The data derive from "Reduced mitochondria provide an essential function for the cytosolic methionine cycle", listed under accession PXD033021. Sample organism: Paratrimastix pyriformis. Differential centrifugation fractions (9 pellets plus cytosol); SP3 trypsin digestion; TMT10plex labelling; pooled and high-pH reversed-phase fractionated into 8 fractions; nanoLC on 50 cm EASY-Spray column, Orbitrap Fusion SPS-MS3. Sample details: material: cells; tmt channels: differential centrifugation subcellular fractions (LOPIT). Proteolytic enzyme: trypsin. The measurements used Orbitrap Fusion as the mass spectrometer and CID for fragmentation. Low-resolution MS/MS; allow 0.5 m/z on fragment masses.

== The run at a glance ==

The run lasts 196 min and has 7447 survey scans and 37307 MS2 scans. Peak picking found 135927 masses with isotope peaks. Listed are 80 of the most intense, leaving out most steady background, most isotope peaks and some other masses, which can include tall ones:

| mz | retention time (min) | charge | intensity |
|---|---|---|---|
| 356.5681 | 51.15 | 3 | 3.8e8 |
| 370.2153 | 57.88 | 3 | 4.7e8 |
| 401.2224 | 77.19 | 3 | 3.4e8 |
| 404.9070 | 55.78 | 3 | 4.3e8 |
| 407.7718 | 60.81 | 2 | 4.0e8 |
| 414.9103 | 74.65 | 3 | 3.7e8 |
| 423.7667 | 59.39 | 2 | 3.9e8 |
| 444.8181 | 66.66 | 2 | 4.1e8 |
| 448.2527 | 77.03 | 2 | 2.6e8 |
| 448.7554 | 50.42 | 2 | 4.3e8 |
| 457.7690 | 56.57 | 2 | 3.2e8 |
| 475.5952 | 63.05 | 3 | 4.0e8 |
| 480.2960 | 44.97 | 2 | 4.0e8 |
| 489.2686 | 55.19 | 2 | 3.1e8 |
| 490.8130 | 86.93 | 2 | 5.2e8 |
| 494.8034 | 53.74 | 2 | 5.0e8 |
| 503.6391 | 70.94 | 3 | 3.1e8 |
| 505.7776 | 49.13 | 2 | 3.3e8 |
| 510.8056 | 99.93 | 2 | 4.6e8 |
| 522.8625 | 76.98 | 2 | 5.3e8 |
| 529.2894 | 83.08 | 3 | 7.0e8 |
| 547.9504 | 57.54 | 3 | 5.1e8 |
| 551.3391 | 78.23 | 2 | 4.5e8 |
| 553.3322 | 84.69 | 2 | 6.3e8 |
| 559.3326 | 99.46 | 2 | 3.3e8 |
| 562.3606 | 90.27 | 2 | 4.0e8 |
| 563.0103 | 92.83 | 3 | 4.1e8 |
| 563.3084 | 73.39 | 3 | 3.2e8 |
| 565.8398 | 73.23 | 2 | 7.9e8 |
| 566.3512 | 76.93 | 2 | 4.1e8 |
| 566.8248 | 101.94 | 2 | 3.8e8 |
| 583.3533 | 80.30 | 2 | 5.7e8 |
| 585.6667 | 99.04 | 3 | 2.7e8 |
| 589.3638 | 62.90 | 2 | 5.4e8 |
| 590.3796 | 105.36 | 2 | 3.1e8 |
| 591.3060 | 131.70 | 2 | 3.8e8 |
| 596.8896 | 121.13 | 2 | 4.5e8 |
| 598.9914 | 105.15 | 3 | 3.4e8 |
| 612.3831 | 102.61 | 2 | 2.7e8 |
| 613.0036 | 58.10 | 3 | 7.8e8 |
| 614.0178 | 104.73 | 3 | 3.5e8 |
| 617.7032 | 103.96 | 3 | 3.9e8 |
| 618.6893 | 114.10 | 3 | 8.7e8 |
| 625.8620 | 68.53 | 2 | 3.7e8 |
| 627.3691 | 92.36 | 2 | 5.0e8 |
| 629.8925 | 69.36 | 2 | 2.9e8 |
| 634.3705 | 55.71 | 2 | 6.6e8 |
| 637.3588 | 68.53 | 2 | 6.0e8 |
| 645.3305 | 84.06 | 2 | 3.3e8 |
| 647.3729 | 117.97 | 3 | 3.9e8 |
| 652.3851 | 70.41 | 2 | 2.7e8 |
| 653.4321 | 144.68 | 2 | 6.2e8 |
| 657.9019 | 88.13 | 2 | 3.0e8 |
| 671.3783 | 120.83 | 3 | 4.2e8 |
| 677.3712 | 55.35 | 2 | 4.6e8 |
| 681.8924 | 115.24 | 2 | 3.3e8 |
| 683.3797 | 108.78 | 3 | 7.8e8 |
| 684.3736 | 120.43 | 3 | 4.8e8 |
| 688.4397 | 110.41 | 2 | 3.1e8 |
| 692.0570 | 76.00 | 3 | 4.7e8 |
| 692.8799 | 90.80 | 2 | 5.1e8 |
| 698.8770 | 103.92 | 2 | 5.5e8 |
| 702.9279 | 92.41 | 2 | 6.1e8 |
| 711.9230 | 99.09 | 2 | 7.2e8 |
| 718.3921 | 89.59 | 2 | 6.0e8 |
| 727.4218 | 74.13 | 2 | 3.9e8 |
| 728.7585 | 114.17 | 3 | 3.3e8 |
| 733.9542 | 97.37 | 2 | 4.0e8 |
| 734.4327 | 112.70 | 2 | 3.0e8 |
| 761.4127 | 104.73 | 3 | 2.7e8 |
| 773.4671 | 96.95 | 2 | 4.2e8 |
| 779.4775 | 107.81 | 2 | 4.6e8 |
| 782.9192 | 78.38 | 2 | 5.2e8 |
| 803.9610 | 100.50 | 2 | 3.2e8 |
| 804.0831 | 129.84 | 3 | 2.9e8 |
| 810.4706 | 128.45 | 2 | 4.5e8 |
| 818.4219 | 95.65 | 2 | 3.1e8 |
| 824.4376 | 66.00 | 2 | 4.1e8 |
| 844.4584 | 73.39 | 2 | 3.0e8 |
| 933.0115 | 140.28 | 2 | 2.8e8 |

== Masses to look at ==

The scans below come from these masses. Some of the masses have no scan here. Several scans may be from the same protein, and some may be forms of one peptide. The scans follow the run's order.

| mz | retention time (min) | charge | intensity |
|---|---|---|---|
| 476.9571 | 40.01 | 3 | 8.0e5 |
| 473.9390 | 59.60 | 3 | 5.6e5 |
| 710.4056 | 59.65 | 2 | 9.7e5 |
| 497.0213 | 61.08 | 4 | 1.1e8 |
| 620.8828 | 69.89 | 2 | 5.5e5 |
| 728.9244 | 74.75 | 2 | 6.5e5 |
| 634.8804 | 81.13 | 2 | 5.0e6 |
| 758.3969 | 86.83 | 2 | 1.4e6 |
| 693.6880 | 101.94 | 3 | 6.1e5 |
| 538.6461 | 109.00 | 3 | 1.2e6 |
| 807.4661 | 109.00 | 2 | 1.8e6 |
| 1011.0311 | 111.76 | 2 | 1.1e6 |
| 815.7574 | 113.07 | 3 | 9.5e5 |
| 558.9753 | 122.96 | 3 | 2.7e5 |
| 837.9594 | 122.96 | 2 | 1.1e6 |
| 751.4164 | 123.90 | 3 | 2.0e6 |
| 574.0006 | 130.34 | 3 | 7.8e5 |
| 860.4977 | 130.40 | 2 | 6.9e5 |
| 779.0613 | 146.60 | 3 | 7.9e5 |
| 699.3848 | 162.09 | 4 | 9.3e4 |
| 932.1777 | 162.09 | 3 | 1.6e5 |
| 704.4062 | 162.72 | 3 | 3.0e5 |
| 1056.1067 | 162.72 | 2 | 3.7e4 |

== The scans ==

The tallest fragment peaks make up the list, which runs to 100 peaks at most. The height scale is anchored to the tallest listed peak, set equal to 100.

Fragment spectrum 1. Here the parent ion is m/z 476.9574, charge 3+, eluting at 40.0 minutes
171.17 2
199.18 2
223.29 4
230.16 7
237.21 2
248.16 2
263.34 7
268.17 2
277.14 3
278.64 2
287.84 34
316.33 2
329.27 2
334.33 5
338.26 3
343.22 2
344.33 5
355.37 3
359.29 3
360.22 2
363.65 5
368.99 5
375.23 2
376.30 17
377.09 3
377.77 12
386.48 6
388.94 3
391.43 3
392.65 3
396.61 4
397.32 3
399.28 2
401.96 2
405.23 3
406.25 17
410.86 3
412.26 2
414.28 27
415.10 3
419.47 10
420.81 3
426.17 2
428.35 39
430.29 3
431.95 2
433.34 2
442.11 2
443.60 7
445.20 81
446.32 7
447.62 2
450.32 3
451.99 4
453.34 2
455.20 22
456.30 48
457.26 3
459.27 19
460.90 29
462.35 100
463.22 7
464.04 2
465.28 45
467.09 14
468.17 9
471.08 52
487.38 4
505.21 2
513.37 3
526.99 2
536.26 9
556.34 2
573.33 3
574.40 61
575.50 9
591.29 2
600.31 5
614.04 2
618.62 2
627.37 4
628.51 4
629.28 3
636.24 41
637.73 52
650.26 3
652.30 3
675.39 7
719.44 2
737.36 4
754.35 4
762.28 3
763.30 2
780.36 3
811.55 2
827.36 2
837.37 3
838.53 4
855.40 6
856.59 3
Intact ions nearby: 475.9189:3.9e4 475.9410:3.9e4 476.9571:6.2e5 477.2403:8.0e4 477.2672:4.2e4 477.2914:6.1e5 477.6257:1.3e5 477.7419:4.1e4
Sequence: [TMT6plex]-RSPPSTPTK[TMT6plex] - 99%
From: PAS domain S-box protein (PAPYR_6182, A0ABQ8UHE1)
Peak labels: 445.20 = a2 | 574.40 = y3 | 471.08 = precursor-H2O^3 | 456.30 = b2-NH3 | 428.35 = b6^2 | 287.84 = y3^2 | 455.20 = b2-H2O | 459.27 = y2-H2O | 376.30 = y1 | 377.77 = b5^2 | 419.47 = b6-H2O^2 | 575.50 = y3 iso1 | 675.39 = y4 | 855.40 = b6 | 754.35 = b5 | 457.26 = b2-NH3 iso1 | 856.59 = b6 iso1

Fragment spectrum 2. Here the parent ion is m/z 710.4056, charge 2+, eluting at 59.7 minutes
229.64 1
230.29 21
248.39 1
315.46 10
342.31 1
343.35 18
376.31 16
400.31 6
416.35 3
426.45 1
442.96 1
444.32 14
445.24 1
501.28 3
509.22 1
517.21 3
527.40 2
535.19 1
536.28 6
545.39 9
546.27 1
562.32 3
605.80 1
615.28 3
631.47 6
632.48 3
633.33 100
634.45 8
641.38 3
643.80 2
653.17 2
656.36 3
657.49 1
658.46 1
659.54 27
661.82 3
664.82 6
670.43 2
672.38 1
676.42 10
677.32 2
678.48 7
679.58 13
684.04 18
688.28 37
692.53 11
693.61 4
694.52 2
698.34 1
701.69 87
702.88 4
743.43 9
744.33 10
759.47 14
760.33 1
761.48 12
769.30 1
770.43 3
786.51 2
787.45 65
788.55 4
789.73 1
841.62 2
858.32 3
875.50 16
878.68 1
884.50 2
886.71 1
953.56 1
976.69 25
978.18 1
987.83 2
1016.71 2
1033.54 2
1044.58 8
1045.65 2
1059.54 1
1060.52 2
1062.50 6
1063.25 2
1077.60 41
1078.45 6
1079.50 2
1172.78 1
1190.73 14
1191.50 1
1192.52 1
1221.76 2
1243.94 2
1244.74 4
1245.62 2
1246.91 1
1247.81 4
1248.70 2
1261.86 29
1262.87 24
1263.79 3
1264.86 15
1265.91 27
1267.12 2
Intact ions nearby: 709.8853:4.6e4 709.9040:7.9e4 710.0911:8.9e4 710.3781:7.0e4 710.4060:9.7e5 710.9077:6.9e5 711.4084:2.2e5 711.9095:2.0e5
Sequence: [TMT6plex]-LTTNQPC[Carbamidomethyl]K[TMT6plex] - 99%
From: Uncharacterized protein (PAPYR_10625, A0ABQ8UBA2)
Peak labels: 633.33 = y3 | 701.69 = precursor-H2O^2 | 787.45 = b5 | 1077.60 = y7 | 659.54 = b4 | 976.69 = y6 | 343.35 = b1 | 875.50 = y5 | 376.31 = y1 | 759.47 = a5 | 444.32 = b2 | 761.48 = y4 | 743.43 = y4-H2O | 545.39 = b3 | 1044.58 = b7 | 634.45 = y3 iso1 | 1078.45 = y7 iso1 | 631.47 = a4 | 536.28 = y2 | 788.55 = b5 iso1 | 770.43 = b5-NH3 | 416.35 = a2 | 641.38 = b4-H2O | 884.50 = b6 | 1045.65 = b7 iso1 | 546.27 = b3 iso1 | 445.24 = b2 iso1

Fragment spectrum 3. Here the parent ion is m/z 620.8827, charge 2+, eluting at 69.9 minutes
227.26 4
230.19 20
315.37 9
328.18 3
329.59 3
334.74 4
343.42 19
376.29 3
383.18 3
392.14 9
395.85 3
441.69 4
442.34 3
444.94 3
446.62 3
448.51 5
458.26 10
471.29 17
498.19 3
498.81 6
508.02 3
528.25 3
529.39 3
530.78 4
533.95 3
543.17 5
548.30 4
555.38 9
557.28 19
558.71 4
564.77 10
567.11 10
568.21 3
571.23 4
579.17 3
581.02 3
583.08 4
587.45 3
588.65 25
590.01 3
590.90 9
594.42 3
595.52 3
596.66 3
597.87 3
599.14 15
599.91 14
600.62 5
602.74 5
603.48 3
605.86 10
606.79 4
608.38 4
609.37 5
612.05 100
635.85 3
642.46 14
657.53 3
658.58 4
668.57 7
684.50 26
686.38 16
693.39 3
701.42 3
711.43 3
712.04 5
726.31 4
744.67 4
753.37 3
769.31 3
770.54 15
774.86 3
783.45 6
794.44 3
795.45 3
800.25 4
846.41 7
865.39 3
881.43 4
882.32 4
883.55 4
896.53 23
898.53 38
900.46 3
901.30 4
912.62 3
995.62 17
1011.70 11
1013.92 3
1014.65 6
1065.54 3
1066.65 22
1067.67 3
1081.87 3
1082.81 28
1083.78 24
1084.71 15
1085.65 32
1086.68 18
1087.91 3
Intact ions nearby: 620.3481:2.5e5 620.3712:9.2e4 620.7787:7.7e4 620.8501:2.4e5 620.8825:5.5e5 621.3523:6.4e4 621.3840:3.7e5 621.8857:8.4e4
Sequence: [TMT6plex]-LQQSPIVAR - 99%
From: Glycosyl transferase (PAPYR_3118, A0ABQ8UQD6)
Peak labels: 612.05 = precursor-H2O^2 | 898.53 = y8 | 896.53 = b6 | 1066.65 = b8 | 995.62 = b7 | 471.29 = b2 | 686.38 = b4 | 770.54 = y7 | 642.46 = y6 | 458.26 = y4 | 555.38 = y5 | 315.37 = a1 | 783.45 = b5 | 328.18 = y3-NH3 | 1067.67 = b8 iso1

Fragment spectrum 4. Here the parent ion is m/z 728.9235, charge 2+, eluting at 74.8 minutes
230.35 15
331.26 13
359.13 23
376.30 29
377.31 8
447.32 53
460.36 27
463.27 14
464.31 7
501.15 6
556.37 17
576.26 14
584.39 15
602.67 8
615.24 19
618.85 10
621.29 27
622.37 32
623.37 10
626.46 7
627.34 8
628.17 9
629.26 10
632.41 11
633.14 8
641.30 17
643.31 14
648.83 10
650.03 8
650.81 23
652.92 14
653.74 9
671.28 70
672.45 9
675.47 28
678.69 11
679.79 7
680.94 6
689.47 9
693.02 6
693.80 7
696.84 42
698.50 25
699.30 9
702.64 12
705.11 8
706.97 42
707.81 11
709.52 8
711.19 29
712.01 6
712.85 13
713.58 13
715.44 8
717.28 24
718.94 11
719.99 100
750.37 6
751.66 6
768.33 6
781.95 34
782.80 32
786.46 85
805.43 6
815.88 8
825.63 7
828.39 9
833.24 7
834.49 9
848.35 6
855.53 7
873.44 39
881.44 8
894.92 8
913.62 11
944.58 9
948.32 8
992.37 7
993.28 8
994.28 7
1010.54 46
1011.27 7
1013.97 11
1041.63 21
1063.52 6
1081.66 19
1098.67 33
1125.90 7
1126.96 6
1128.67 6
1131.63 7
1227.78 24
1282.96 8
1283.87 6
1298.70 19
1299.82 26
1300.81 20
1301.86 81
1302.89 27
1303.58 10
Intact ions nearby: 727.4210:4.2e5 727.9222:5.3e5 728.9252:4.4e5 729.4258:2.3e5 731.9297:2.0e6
Sequence: [TMT6plex]-EGPASPLEAK[TMT6plex] - 99%
From: SET domain-containing protein (PAPYR_9219, A0ABQ8U8T4)
Peak labels: 719.99 = precursor-H2O^2 | 786.46 = y5 | 671.28 = b5 | 447.32 = y2 | 1010.54 = b8 | 873.44 = y6 | 1098.67 = y9 | 376.30 = y1 | 359.13 = b1 | 1041.63 = y8 | 1081.66 = b9 | 556.37 = a4 | 584.39 = b4 | 576.26 = y3 | 643.31 = a5 | 331.26 = a1 | 944.58 = y7 | 672.45 = b5 iso1 | 689.47 = y4 | 377.31 = y1 iso1 | 881.44 = b7 | 855.53 = y6-H2O | 768.33 = b6 | 750.37 = b6-H2O | 1063.52 = b9-H2O

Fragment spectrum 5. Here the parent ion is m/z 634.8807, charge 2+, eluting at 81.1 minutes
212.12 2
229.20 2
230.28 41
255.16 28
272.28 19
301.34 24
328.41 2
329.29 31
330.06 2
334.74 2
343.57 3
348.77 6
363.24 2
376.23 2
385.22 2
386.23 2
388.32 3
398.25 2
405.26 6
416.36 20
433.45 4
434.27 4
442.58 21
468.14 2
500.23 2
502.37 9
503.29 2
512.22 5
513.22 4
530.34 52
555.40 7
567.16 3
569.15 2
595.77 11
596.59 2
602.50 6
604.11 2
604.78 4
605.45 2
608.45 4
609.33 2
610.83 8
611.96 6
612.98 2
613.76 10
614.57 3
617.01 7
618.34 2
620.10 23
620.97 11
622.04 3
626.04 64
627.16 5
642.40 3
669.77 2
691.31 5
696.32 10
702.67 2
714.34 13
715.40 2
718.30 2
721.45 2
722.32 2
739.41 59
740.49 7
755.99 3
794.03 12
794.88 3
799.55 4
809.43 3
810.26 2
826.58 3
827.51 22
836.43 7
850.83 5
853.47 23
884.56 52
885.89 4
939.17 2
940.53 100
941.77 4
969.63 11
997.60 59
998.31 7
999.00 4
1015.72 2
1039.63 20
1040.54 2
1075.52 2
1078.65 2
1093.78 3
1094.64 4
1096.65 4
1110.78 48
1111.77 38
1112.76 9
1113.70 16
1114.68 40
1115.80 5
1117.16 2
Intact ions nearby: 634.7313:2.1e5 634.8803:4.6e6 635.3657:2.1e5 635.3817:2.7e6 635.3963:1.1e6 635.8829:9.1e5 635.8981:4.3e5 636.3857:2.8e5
Sequence: [TMT6plex]-VSNPSLGIPR - 99%
From: MFS-type transporter (PAPYR_2293, A0ABQ8UQ13)
Peak labels: 940.53 = y9 | 626.04 = precursor-H2O^2 | 997.60 = b8 | 739.41 = y7 | 530.34 = b3 | 884.56 = b7 | 329.29 = b1 | 255.16 = y2-NH3 | 301.34 = a1 | 853.47 = y8 | 827.51 = b6 | 416.36 = b2 | 272.28 = y2 | 714.34 = b5 | 969.63 = a8 | 696.32 = b5-H2O | 502.37 = a3 | 740.49 = y7 iso1 | 555.40 = y5 | 1094.64 = b9 | 799.55 = a6 | 388.32 = a2 | 809.43 = b6-H2O | 642.40 = y6 | 398.25 = b2-H2O | 810.26 = b6-H2O iso1 | 715.40 = b5 iso1 | 721.45 = y7-H2O

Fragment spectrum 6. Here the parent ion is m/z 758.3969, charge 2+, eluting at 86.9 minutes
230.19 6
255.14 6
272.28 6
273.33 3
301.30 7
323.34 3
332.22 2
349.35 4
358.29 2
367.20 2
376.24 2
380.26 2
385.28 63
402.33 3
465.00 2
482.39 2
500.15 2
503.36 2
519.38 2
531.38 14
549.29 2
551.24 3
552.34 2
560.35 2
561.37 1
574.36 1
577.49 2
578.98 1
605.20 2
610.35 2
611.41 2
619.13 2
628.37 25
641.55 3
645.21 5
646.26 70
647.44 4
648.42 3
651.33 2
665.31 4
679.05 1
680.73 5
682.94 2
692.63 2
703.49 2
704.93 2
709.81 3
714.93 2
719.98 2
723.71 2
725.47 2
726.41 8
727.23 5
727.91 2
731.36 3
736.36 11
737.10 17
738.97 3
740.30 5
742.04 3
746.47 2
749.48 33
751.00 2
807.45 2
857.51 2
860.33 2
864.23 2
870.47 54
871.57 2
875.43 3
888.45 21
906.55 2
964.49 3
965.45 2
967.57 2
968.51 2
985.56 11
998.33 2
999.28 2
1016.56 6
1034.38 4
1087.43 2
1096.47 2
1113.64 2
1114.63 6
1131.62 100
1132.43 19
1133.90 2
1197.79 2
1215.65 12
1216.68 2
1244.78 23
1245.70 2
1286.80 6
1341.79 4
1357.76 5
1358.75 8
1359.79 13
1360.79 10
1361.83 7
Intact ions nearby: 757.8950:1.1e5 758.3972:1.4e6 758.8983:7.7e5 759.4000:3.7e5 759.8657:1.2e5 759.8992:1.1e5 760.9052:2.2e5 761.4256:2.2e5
Sequence: [TMT6plex]-ATEDIEQDLPR - 99%
From: TBC1 domain family member 2B (PAPYR_3316, A0ABQ8USI2)
Peak labels: 1131.62 = b8 | 646.26 = b4 | 385.28 = y3 | 870.47 = y7 | 749.48 = precursor-H2O^2 | 628.37 = y5 or b4-H2O | 1244.78 = b9 | 888.45 = b6 | 1132.43 = b8 iso1 | 531.38 = b3 | 1215.65 = y10 | 985.56 = y8 | 301.30 = b1 | 272.28 = y2 | 255.14 = y2-NH3 | 1016.56 = b7 | 647.44 = b4 iso1 | 1341.79 = b10 | 402.33 = b2 | 611.41 = y5-NH3 | 503.36 = a3 | 1113.64 = b8-H2O | 1245.70 = b9 iso1 | 871.57 = y7 iso1

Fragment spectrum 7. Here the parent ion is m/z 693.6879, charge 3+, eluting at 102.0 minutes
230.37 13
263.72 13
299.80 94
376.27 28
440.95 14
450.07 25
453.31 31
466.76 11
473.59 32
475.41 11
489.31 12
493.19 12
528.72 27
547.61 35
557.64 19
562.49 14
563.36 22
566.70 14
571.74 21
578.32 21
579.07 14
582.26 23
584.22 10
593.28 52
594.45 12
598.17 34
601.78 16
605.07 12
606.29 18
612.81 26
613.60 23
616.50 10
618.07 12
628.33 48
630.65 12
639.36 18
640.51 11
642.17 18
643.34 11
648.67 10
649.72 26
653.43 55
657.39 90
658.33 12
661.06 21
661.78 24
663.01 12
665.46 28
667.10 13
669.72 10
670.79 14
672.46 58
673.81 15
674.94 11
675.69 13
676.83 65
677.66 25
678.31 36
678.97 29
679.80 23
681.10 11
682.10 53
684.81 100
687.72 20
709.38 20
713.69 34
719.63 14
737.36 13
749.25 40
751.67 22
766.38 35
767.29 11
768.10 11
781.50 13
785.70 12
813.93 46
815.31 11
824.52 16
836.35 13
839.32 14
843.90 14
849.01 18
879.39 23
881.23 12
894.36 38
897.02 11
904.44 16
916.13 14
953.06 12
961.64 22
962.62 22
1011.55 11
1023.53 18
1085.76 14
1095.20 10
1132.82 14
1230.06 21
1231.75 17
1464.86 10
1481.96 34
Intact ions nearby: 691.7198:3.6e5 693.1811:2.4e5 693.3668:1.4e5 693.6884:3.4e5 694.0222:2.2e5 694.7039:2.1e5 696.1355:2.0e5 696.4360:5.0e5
Sequence: [TMT6plex]-RPDQATSAEQIAEMFR - 99%
From: DNA ligase (PAPYR_788, A0ABQ8UXC2)
Peak labels: 299.80 = b3^2 | 657.39 = b10^2 | 653.43 = y5 | 593.28 = b9^2 | 813.93 = b13^2 | 749.25 = b12^2 | 894.36 = y7 | 547.61 = y9^2 | 766.38 = y6 | 713.69 = b11^2 | 598.17 = b3 | 1481.96 = y13 | 453.31 = y3 | 528.72 = b8^2 | 450.07 = b6^2 | 582.26 = y4 | 879.39 = b14^2 | 709.38 = b4-NH3 | 1023.53 = y8 | 642.17 = y11^2 | 953.06 = b15^2 | 767.29 = y6 iso1

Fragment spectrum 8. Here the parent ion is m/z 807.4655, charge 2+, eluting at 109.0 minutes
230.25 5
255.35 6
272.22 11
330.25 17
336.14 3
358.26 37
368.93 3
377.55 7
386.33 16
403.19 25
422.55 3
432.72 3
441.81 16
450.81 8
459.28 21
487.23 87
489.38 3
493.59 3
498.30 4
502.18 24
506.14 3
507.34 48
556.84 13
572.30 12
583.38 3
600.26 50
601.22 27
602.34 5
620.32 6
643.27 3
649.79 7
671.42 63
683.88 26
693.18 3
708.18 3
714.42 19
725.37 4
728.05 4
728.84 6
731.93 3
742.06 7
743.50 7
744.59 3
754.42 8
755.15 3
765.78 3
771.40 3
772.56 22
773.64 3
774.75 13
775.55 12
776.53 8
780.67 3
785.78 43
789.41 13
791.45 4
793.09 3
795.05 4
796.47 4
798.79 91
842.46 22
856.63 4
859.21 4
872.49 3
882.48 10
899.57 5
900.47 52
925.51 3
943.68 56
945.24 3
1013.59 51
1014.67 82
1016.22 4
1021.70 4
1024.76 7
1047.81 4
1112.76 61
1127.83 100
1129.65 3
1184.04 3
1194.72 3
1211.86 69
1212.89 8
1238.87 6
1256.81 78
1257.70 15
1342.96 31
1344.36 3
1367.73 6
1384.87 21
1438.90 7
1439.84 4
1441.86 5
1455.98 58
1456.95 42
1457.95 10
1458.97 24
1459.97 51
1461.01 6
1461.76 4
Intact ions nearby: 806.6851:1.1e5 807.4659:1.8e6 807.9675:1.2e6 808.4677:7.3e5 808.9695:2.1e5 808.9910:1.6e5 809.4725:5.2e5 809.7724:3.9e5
Sequence: [TMT6plex]-QELATQLVVMPR - 99%
From: MFS-type transporter (PAPYR_2293, A0ABQ8UQ13)
Peak labels: 1127.83 = y10 | 798.79 = precursor-H2O^2 | 487.23 = b2 | 1014.67 = y9 | 1256.81 = y11 | 1211.86 = b9 | 671.42 = b4 | 1112.76 = b8 | 943.68 = y8 | 900.47 = b6 | 1013.59 = b7 | 600.26 = b3 | 358.26 = b1 | 1342.96 = b10 | 403.19 = y3 | 502.18 = y4 | 772.56 = b5 | 842.46 = y7 | 459.28 = a2 | 714.42 = y6 | 330.25 = a1 | 386.33 = y3-NH3 | 1257.70 = y11 iso1 | 572.30 = a3 | 272.22 = y2 | 882.48 = b6-H2O | 1212.89 = b9 iso1 | 754.42 = b5-H2O | 1238.87 = y11-H2O | 773.64 = b5 iso1 | 1194.72 = b9-NH3 | 872.49 = a6 | 925.51 = y8-H2O

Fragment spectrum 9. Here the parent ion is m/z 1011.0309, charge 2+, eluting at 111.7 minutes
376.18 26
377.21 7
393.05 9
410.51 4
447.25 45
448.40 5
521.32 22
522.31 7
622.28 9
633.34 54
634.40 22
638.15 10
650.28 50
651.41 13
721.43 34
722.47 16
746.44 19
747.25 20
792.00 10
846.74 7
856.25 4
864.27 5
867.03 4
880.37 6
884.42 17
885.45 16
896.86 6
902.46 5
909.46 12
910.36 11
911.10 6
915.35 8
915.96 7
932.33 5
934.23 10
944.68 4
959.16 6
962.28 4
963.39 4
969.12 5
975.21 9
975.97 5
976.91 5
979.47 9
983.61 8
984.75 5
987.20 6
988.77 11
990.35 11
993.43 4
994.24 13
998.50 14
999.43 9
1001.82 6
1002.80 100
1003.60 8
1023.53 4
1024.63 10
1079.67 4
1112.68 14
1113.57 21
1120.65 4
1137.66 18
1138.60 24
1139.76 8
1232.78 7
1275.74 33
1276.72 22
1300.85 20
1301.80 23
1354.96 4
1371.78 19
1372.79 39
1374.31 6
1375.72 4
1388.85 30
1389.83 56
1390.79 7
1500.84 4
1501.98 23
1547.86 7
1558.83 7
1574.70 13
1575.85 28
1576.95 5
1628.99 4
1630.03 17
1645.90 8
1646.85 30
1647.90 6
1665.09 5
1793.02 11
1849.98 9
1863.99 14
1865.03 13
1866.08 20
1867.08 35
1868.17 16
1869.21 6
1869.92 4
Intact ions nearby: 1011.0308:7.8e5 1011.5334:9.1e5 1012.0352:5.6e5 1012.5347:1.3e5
Sequence: [TMT6plex]-YQEAYNNYLWAK[TMT6plex] - 99%
From: MFS-type transporter (PAPYR_2293, A0ABQ8UQ13)
Peak labels: 633.34 = y3 | 650.28 = b3 | 447.25 = y2 | 721.43 = b4 | 1275.74 = b8 | 1388.85 = b9 | 376.18 = y1 | 634.40 = y3 iso1 | 1276.72 = b8 iso1 | 521.32 = b2 | 1300.85 = y8 | 1371.78 = y9 | 746.44 = y4 | 1137.66 = y7 | 884.42 = b5 | 722.47 = b4 iso1 | 998.50 = b6 | 1112.68 = b7 | 651.41 = b3 iso1 | 1574.70 = b10 | 909.46 = y5 | 999.43 = b6 iso1 | 622.28 = a3 | 393.05 = b1 | 1645.90 = b11 | 522.31 = b2 iso1 | 377.21 = y1 iso1 | 448.40 = y2 iso1 | 1500.84 = y10 | 1023.53 = y6 | 1120.65 = y7-NH3

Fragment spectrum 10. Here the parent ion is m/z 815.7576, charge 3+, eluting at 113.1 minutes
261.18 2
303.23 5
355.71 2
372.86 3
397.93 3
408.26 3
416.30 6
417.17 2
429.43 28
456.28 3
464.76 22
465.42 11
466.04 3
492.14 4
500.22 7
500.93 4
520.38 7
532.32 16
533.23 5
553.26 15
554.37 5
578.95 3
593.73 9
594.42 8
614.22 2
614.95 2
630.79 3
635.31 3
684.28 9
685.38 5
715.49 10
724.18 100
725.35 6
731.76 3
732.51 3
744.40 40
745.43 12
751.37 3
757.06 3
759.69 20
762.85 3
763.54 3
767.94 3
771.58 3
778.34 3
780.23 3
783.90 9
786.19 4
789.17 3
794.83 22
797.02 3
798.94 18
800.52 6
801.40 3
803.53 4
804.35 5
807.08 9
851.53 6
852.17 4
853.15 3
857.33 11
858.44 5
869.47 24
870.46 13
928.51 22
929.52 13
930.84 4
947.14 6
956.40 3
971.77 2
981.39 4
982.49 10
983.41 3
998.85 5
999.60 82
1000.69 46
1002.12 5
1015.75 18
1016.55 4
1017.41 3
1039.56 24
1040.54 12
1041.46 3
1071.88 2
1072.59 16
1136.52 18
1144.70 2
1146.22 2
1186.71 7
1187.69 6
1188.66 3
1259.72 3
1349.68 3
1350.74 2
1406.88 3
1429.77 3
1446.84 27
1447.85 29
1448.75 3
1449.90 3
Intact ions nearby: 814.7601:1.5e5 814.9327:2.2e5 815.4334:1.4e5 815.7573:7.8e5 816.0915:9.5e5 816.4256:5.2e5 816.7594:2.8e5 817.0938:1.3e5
Sequence: [TMT6plex]-TSNPDLAAPYFGLGQMHIQR - 99%
From: MFS-type transporter (PAPYR_2293, A0ABQ8UQ13)
Peak labels: 724.18 = y12^2 | 999.60 = b8 | 1000.69 = b8 iso1 | 744.40 = b5 | 1447.85 = y12 iso1 | 429.43 = b6^2 | 1446.84 = y12 | 1039.56 = y9 | 869.47 = y7 | 928.51 = b7 | 794.83 = y14^2 | 464.76 = b7^2 | 759.69 = y13^2 | 1015.75 = b17^2 | 1136.52 = b19^2 | 532.32 = b3 | 553.26 = y4 | 870.46 = y7 iso1 | 929.52 = b7 iso1 | 745.43 = b5 iso1 | 1040.54 = y9 iso1 | 857.33 = b6 | 982.49 = y8 or b8-NH3 | 593.73 = y10^2 | 684.28 = y5 | 1186.71 = y10 | 1187.69 = y10 iso1 | 416.30 = y3 | 554.37 = y4 iso1 | 858.44 = b6 iso1 | 533.23 = b3 iso1 | 685.38 = y5 iso1 | 1349.68 = y11 | 1406.88 = b11 | 1259.72 = b10 | 1350.74 = y11 iso1

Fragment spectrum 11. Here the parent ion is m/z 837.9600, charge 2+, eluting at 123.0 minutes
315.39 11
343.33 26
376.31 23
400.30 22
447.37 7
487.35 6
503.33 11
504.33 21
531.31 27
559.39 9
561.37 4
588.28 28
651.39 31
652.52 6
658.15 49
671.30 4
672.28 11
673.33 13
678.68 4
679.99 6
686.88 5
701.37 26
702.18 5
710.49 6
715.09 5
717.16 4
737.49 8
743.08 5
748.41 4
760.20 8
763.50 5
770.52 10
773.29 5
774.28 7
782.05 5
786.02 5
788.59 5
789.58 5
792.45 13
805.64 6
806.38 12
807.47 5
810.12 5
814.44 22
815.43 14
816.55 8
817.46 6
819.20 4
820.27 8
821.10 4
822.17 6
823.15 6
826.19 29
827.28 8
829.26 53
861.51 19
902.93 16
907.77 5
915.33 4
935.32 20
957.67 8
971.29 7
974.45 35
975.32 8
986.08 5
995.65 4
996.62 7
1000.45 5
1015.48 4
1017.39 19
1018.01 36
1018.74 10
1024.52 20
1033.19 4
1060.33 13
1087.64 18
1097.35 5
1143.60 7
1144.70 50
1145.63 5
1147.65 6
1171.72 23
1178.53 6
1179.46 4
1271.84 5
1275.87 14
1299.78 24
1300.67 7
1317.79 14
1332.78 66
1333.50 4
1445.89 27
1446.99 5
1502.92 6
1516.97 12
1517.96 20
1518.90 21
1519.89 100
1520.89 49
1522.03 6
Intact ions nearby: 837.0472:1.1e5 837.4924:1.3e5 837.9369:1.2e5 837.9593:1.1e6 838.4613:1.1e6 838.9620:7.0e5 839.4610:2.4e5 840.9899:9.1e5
Sequence: [TMT6plex]-LGMGLC[Carbamidomethyl]YFQK[TMT6plex] - 99%
From: MFS-type transporter (PAPYR_2293, A0ABQ8UQ13)
Peak labels: 1332.78 = y9 | 829.26 = precursor-H2O^2 | 1144.70 = y7 | 974.45 = y5 | 651.39 = y3 | 588.28 = b4 | 531.31 = b3 | 343.33 = b1 | 701.37 = b5 | 1299.78 = b9 | 1171.72 = b8 | 376.31 = y1 | 400.30 = b2 | 814.44 = y4 | 504.33 = y2 | 1024.52 = b7 | 861.51 = b6 | 1087.64 = y6 | 815.43 = y4 iso1 | 503.33 = a3 | 315.39 = a1 | 975.32 = y5 iso1 | 1143.60 = a8 | 1300.67 = b9 iso1 | 487.35 = y2-NH3 | 652.52 = y3 iso1 | 1145.63 = y7 iso1 | 702.18 = b5 iso1

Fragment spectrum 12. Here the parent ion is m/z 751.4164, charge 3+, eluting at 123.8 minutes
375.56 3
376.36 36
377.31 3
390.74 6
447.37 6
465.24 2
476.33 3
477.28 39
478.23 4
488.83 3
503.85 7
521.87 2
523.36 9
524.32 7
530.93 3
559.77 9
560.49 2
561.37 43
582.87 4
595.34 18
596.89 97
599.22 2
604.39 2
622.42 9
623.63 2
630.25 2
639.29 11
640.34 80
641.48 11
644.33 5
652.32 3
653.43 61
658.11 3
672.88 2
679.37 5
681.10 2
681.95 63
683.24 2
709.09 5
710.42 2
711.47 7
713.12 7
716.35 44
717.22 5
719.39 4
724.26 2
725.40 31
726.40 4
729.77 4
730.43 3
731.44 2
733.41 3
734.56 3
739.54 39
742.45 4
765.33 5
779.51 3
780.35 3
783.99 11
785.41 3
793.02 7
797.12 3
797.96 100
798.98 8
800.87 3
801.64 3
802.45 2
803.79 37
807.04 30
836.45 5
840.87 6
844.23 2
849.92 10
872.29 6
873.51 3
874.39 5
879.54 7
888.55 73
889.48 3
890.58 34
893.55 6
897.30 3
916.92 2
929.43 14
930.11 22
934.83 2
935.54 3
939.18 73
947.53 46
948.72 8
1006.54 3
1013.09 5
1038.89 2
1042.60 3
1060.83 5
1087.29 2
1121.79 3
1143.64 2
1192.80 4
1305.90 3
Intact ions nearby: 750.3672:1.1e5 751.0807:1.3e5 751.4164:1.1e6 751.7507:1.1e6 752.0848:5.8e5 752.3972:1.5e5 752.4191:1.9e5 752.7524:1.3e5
Sequence: [TMT6plex]-HDQVAILDALGSYYTK[TMT6plex] - 99%
From: MFS-type transporter (PAPYR_2293, A0ABQ8UQ13)
Peak labels: 797.96 = b13-H2O^2 | 596.89 = b9^2 | 640.34 = y3 | 939.18 = b15^2 | 888.55 = b14^2 | 681.95 = b11^2 | 653.43 = b10^2 | 947.53 = y6 | 561.37 = b8^2 | 477.28 = y2 | 803.79 = y4 | 376.36 = y1 | 890.58 = y5 | 725.40 = b12^2 | 807.04 = b13^2 | 930.11 = b15-H2O^2 | 929.43 = y6-H2O | 641.48 = y3 iso1 | 622.42 = y3-H2O | 948.72 = y6 iso1 | 893.55 = b6 | 1192.80 = b9 | 478.23 = y2 iso1 | 1121.79 = b8 | 377.31 = y1 iso1 | 1305.90 = b10 | 1006.54 = b7

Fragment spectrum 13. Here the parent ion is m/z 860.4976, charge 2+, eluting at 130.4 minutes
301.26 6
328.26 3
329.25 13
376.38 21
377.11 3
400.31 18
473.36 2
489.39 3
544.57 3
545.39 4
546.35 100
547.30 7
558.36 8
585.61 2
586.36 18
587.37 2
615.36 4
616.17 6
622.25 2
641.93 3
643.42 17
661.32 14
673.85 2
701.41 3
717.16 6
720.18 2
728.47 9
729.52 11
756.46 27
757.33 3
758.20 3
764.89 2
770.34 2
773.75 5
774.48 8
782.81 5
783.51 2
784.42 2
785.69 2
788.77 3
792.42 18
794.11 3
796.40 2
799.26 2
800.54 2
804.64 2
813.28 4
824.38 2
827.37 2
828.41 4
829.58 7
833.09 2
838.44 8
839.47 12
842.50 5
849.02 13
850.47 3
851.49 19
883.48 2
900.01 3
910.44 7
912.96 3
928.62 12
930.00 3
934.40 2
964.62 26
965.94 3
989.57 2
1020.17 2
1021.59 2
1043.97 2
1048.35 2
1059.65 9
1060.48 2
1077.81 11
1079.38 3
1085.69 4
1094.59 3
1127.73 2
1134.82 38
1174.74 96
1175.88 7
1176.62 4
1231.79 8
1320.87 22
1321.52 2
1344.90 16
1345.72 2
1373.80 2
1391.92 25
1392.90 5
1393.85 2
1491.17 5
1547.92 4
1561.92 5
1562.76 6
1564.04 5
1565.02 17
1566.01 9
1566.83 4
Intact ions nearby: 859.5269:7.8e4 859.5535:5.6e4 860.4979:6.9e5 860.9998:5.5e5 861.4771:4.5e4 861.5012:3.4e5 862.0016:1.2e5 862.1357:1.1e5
Sequence: [TMT6plex]-VAWGLTAMDGIK[TMT6plex] - 99%
From: MFS-type transporter (PAPYR_2293, A0ABQ8UQ13)
Peak labels: 546.35 = y3 | 1174.74 = b9 | 1134.82 = y9 | 756.46 = b5 | 964.62 = y7 | 1391.92 = y11 | 1320.87 = y10 | 376.38 = y1 | 851.49 = precursor-H2O^2 | 586.36 = b3 | 792.42 = y5 | 400.31 = b2 | 643.42 = b4 | 1344.90 = b11 | 661.32 = y4 or y10^2 | 329.25 = b1 | 928.62 = b7 | 839.47 = b6-H2O | 1077.81 = y8 | 728.47 = a5 | 1059.65 = b8 | 1231.79 = b10 | 558.36 = a3 | 774.48 = y5-H2O | 547.30 = y3 iso1 | 1175.88 = b9 iso1 | 301.26 = a1 | 1392.90 = y11 iso1 | 615.36 = a4 | 489.39 = y2 | 757.33 = b5 iso1 | 587.37 = b3 iso1 | 1345.72 = b11 iso1 | 1373.80 = y11-H2O | 1060.48 = b8 iso1

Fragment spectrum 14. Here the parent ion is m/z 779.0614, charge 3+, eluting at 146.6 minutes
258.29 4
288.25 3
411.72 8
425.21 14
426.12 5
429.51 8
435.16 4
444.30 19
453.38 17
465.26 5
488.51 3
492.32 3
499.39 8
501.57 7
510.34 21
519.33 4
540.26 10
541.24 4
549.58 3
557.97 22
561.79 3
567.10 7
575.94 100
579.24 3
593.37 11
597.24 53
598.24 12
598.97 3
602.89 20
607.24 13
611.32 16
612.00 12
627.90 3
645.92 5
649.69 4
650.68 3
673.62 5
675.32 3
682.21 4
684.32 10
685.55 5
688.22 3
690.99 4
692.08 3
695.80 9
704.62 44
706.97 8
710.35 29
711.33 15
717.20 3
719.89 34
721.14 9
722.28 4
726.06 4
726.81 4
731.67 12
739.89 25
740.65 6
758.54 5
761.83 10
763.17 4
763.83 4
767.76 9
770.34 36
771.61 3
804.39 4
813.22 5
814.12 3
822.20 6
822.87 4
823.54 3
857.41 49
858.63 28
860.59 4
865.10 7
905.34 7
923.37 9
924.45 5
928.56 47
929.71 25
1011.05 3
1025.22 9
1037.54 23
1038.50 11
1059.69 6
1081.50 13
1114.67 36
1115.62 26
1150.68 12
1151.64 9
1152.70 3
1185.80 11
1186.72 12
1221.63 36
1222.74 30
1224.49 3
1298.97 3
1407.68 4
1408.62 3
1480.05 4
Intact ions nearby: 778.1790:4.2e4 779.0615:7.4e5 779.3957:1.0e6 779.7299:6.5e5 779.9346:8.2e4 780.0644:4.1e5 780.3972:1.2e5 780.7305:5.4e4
Sequence: [TMT6plex]-DFDNTTNLAWAFLGDHLR - 99%
From: Glycosyl transferase (PAPYR_3118, A0ABQ8UQD6)
Peak labels: 575.94 = b8^2 | 597.24 = y5 | 857.41 = y7 | 928.56 = y8 | 704.62 = b10^2 | 1114.67 = y9 | 1221.63 = b9 | 1222.74 = b9 iso1 | 710.35 = y6 | 1115.62 = y9 iso1 | 739.89 = b11^2 | 929.71 = y8 iso1 | 1037.54 = b7 | 557.97 = y9^2 | 611.32 = b9^2 | 711.33 = y6 iso1 | 425.21 = y3 | 1081.50 = b17^2 | 607.24 = b3 | 598.24 = y5 iso1 | 1150.68 = b8 | 1038.50 = b7 iso1 | 1185.80 = y10 | 593.37 = y10^2 | 540.26 = y4 | 721.14 = b4 | 923.37 = b6 | 1151.64 = b8 iso1 | 429.51 = y7^2 | 411.72 = b5^2 | 706.97 = y12^2 | 865.10 = y15^2 | 905.34 = b6-H2O | 426.12 = y3 iso1 | 924.45 = b6 iso1 | 722.28 = b4 iso1 | 1407.68 = b10 | 541.24 = y4 iso1 | 492.32 = b2 | 1408.62 = b10 iso1 | 288.25 = y2

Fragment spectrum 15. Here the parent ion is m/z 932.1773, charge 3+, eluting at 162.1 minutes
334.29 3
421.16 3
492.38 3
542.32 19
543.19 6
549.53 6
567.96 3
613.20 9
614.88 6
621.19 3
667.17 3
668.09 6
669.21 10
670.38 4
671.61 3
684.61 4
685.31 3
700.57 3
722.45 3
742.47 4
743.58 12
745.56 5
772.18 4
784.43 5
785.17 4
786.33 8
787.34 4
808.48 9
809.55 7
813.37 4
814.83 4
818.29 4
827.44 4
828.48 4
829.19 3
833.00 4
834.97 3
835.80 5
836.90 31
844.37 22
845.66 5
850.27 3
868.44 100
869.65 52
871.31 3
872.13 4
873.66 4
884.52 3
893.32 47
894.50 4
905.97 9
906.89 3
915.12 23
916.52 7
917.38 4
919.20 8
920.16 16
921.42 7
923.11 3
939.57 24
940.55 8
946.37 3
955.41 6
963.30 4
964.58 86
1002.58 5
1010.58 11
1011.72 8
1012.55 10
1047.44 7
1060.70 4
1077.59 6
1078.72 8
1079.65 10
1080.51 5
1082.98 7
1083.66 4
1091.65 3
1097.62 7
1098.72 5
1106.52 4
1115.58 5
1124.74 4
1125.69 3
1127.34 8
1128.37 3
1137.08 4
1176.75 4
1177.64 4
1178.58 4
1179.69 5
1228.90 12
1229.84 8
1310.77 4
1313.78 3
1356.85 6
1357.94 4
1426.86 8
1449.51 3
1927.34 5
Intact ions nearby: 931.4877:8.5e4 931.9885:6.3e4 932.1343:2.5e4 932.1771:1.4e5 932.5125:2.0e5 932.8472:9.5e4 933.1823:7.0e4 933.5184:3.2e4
Sequence: [TMT6plex]-EVSSLVASLLQEEGLAAPSAAPAGAAR - 99%
From: Peptidyl-prolyl cis-trans isomerase CYP57 (PAPYR_8161, A0ABQ8UCT5)
Peak labels: 868.44 = y10 | 893.32 = b15^2 | 836.90 = b14^2 | 939.57 = y11 | 844.37 = b6 | 542.32 = y6 | 743.58 = b12^2 | 1228.90 = b10 | 1010.58 = y12 | 1012.55 = b18^2 | 613.20 = y7 | 1011.72 = y12 iso1 | 1127.34 = b21^2 | 1229.84 = b10 iso1 | 1097.62 = b9-H2O | 543.19 = y6 iso1 | 1356.85 = b11 | 1098.72 = b9-H2O iso1 | 1115.58 = b9 | 745.56 = b5 | 1002.58 = b8 | 1357.94 = b11 iso1 | 1310.77 = b26^2 | 1091.65 = b20^2

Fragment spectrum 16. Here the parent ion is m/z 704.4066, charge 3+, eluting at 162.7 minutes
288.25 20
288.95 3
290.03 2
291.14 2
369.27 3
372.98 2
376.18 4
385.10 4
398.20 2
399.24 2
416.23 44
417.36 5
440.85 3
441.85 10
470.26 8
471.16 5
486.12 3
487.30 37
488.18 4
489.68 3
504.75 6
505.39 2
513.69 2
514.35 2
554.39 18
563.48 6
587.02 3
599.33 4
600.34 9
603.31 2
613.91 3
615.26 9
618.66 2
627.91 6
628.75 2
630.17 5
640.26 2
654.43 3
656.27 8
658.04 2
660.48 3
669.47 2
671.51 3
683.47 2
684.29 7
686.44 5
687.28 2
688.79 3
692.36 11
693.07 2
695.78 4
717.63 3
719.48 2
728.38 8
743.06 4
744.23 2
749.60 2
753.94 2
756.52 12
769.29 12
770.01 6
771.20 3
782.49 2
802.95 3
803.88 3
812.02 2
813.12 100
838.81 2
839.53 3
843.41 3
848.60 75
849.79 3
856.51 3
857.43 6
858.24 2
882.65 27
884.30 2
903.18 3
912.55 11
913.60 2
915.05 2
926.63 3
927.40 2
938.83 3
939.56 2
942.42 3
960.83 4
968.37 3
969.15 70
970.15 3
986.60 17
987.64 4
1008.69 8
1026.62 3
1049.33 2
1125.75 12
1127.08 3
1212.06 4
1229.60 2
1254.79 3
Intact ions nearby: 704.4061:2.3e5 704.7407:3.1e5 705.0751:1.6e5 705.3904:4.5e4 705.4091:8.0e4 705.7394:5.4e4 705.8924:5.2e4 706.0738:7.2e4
Sequence: [TMT6plex]-QIQGLIGSVEEQLAQLR - 99%
From: Keratin, type I cytoskeletal 16 (KRT16, P08779, Homo sapiens) (or a close relative), a common contaminant
Peak labels: 813.12 = b13^2 | 848.60 = b14^2 | 969.15 = b16^2 | 416.23 = y3 | 487.30 = y4 | 882.65 = b6 | 288.25 = y2 | 554.39 = b9-H2O^2 | 986.60 = y8 | 756.52 = b12^2 | 1125.75 = b9 | 769.29 = b5 | 912.55 = b15^2 | 692.36 = b11^2 | 441.85 = b6^2 | 615.26 = y11^2 | 600.34 = y5 | 656.27 = b4 | 857.43 = y7 | 417.36 = y3 iso1 | 987.64 = y8 iso1 | 488.18 = y4 iso1 | 599.33 = b3 | 1254.79 = b10 | 1026.62 = b8 | 858.24 = y7 iso1 | 939.56 = b7 | 1229.60 = y11

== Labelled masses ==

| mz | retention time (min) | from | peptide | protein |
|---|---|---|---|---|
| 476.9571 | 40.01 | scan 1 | [TMT6plex]-RSPPSTPTK[TMT6plex] | PAS domain S-box protein (A0ABQ8UHE1) |
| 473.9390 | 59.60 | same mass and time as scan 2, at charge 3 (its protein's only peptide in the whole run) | [TMT6plex]-LTTNQPC[Carbamidomethyl]K[TMT6plex] | Uncharacterized protein (A0ABQ8UBA2) (rests on one peptide) |
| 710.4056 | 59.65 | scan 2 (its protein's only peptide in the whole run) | [TMT6plex]-LTTNQPC[Carbamidomethyl]K[TMT6plex] | Uncharacterized protein (A0ABQ8UBA2) (rests on one peptide) |
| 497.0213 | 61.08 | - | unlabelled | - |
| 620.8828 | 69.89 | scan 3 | [TMT6plex]-LQQSPIVAR | Glycosyl transferase (A0ABQ8UQD6) |
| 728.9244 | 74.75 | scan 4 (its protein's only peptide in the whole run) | [TMT6plex]-EGPASPLEAK[TMT6plex] | SET domain-containing protein (A0ABQ8U8T4) (rests on one peptide) |
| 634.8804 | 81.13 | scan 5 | [TMT6plex]-VSNPSLGIPR | MFS-type transporter (A0ABQ8UQ13) |
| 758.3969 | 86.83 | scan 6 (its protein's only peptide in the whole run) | [TMT6plex]-ATEDIEQDLPR | TBC1 domain family member 2B (A0ABQ8USI2) (rests on one peptide) |
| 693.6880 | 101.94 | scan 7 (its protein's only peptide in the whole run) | [TMT6plex]-RPDQATSAEQIAEMFR | DNA ligase (A0ABQ8UXC2) (rests on one peptide) |
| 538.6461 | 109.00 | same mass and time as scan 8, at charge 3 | [TMT6plex]-QELATQLVVMPR | MFS-type transporter (A0ABQ8UQ13) |
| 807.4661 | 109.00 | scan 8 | [TMT6plex]-QELATQLVVMPR | MFS-type transporter (A0ABQ8UQ13) |
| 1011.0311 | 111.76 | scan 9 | [TMT6plex]-YQEAYNNYLWAK[TMT6plex] | MFS-type transporter (A0ABQ8UQ13) |
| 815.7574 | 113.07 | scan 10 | [TMT6plex]-TSNPDLAAPYFGLGQMHIQR | MFS-type transporter (A0ABQ8UQ13) |
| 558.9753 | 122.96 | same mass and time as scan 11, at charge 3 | [TMT6plex]-LGMGLC[Carbamidomethyl]YFQK[TMT6plex] | MFS-type transporter (A0ABQ8UQ13) |
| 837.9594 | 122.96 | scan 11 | [TMT6plex]-LGMGLC[Carbamidomethyl]YFQK[TMT6plex] | MFS-type transporter (A0ABQ8UQ13) |
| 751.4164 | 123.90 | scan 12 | [TMT6plex]-HDQVAILDALGSYYTK[TMT6plex] | MFS-type transporter (A0ABQ8UQ13) |
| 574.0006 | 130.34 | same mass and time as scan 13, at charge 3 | [TMT6plex]-VAWGLTAMDGIK[TMT6plex] | MFS-type transporter (A0ABQ8UQ13) |
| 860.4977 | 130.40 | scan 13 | [TMT6plex]-VAWGLTAMDGIK[TMT6plex] | MFS-type transporter (A0ABQ8UQ13) |
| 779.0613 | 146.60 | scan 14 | [TMT6plex]-DFDNTTNLAWAFLGDHLR | Glycosyl transferase (A0ABQ8UQD6) |
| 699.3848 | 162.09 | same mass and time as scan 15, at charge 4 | [TMT6plex]-EVSSLVASLLQEEGLAAPSAAPAGAAR | Peptidyl-prolyl cis-trans isomerase CYP57 (A0ABQ8UCT5) |
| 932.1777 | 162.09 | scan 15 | [TMT6plex]-EVSSLVASLLQEEGLAAPSAAPAGAAR | Peptidyl-prolyl cis-trans isomerase CYP57 (A0ABQ8UCT5) |
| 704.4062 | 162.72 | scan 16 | [TMT6plex]-QIQGLIGSVEEQLAQLR | KRT16 of Homo sapiens (or a close relative), a contaminant |
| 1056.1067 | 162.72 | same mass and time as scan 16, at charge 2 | [TMT6plex]-QIQGLIGSVEEQLAQLR | KRT16 of Homo sapiens (or a close relative), a contaminant |

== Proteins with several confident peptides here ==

- Scans 3 and 14: 2 peptides of Glycosyl transferase (PAPYR_3118, A0ABQ8UQD6). These scans cover residues 609-617 and 1298-1315 of its 1542 residues.
- Scans 5, 8, 9, 10, 11, 12 and 13: 7 peptides of MFS-type transporter (PAPYR_2293, A0ABQ8UQ13). These scans cover residues 505-516, 626-635, 917-932, 1038-1047, 1132-1143 and 1160-1191 of its 2582 residues.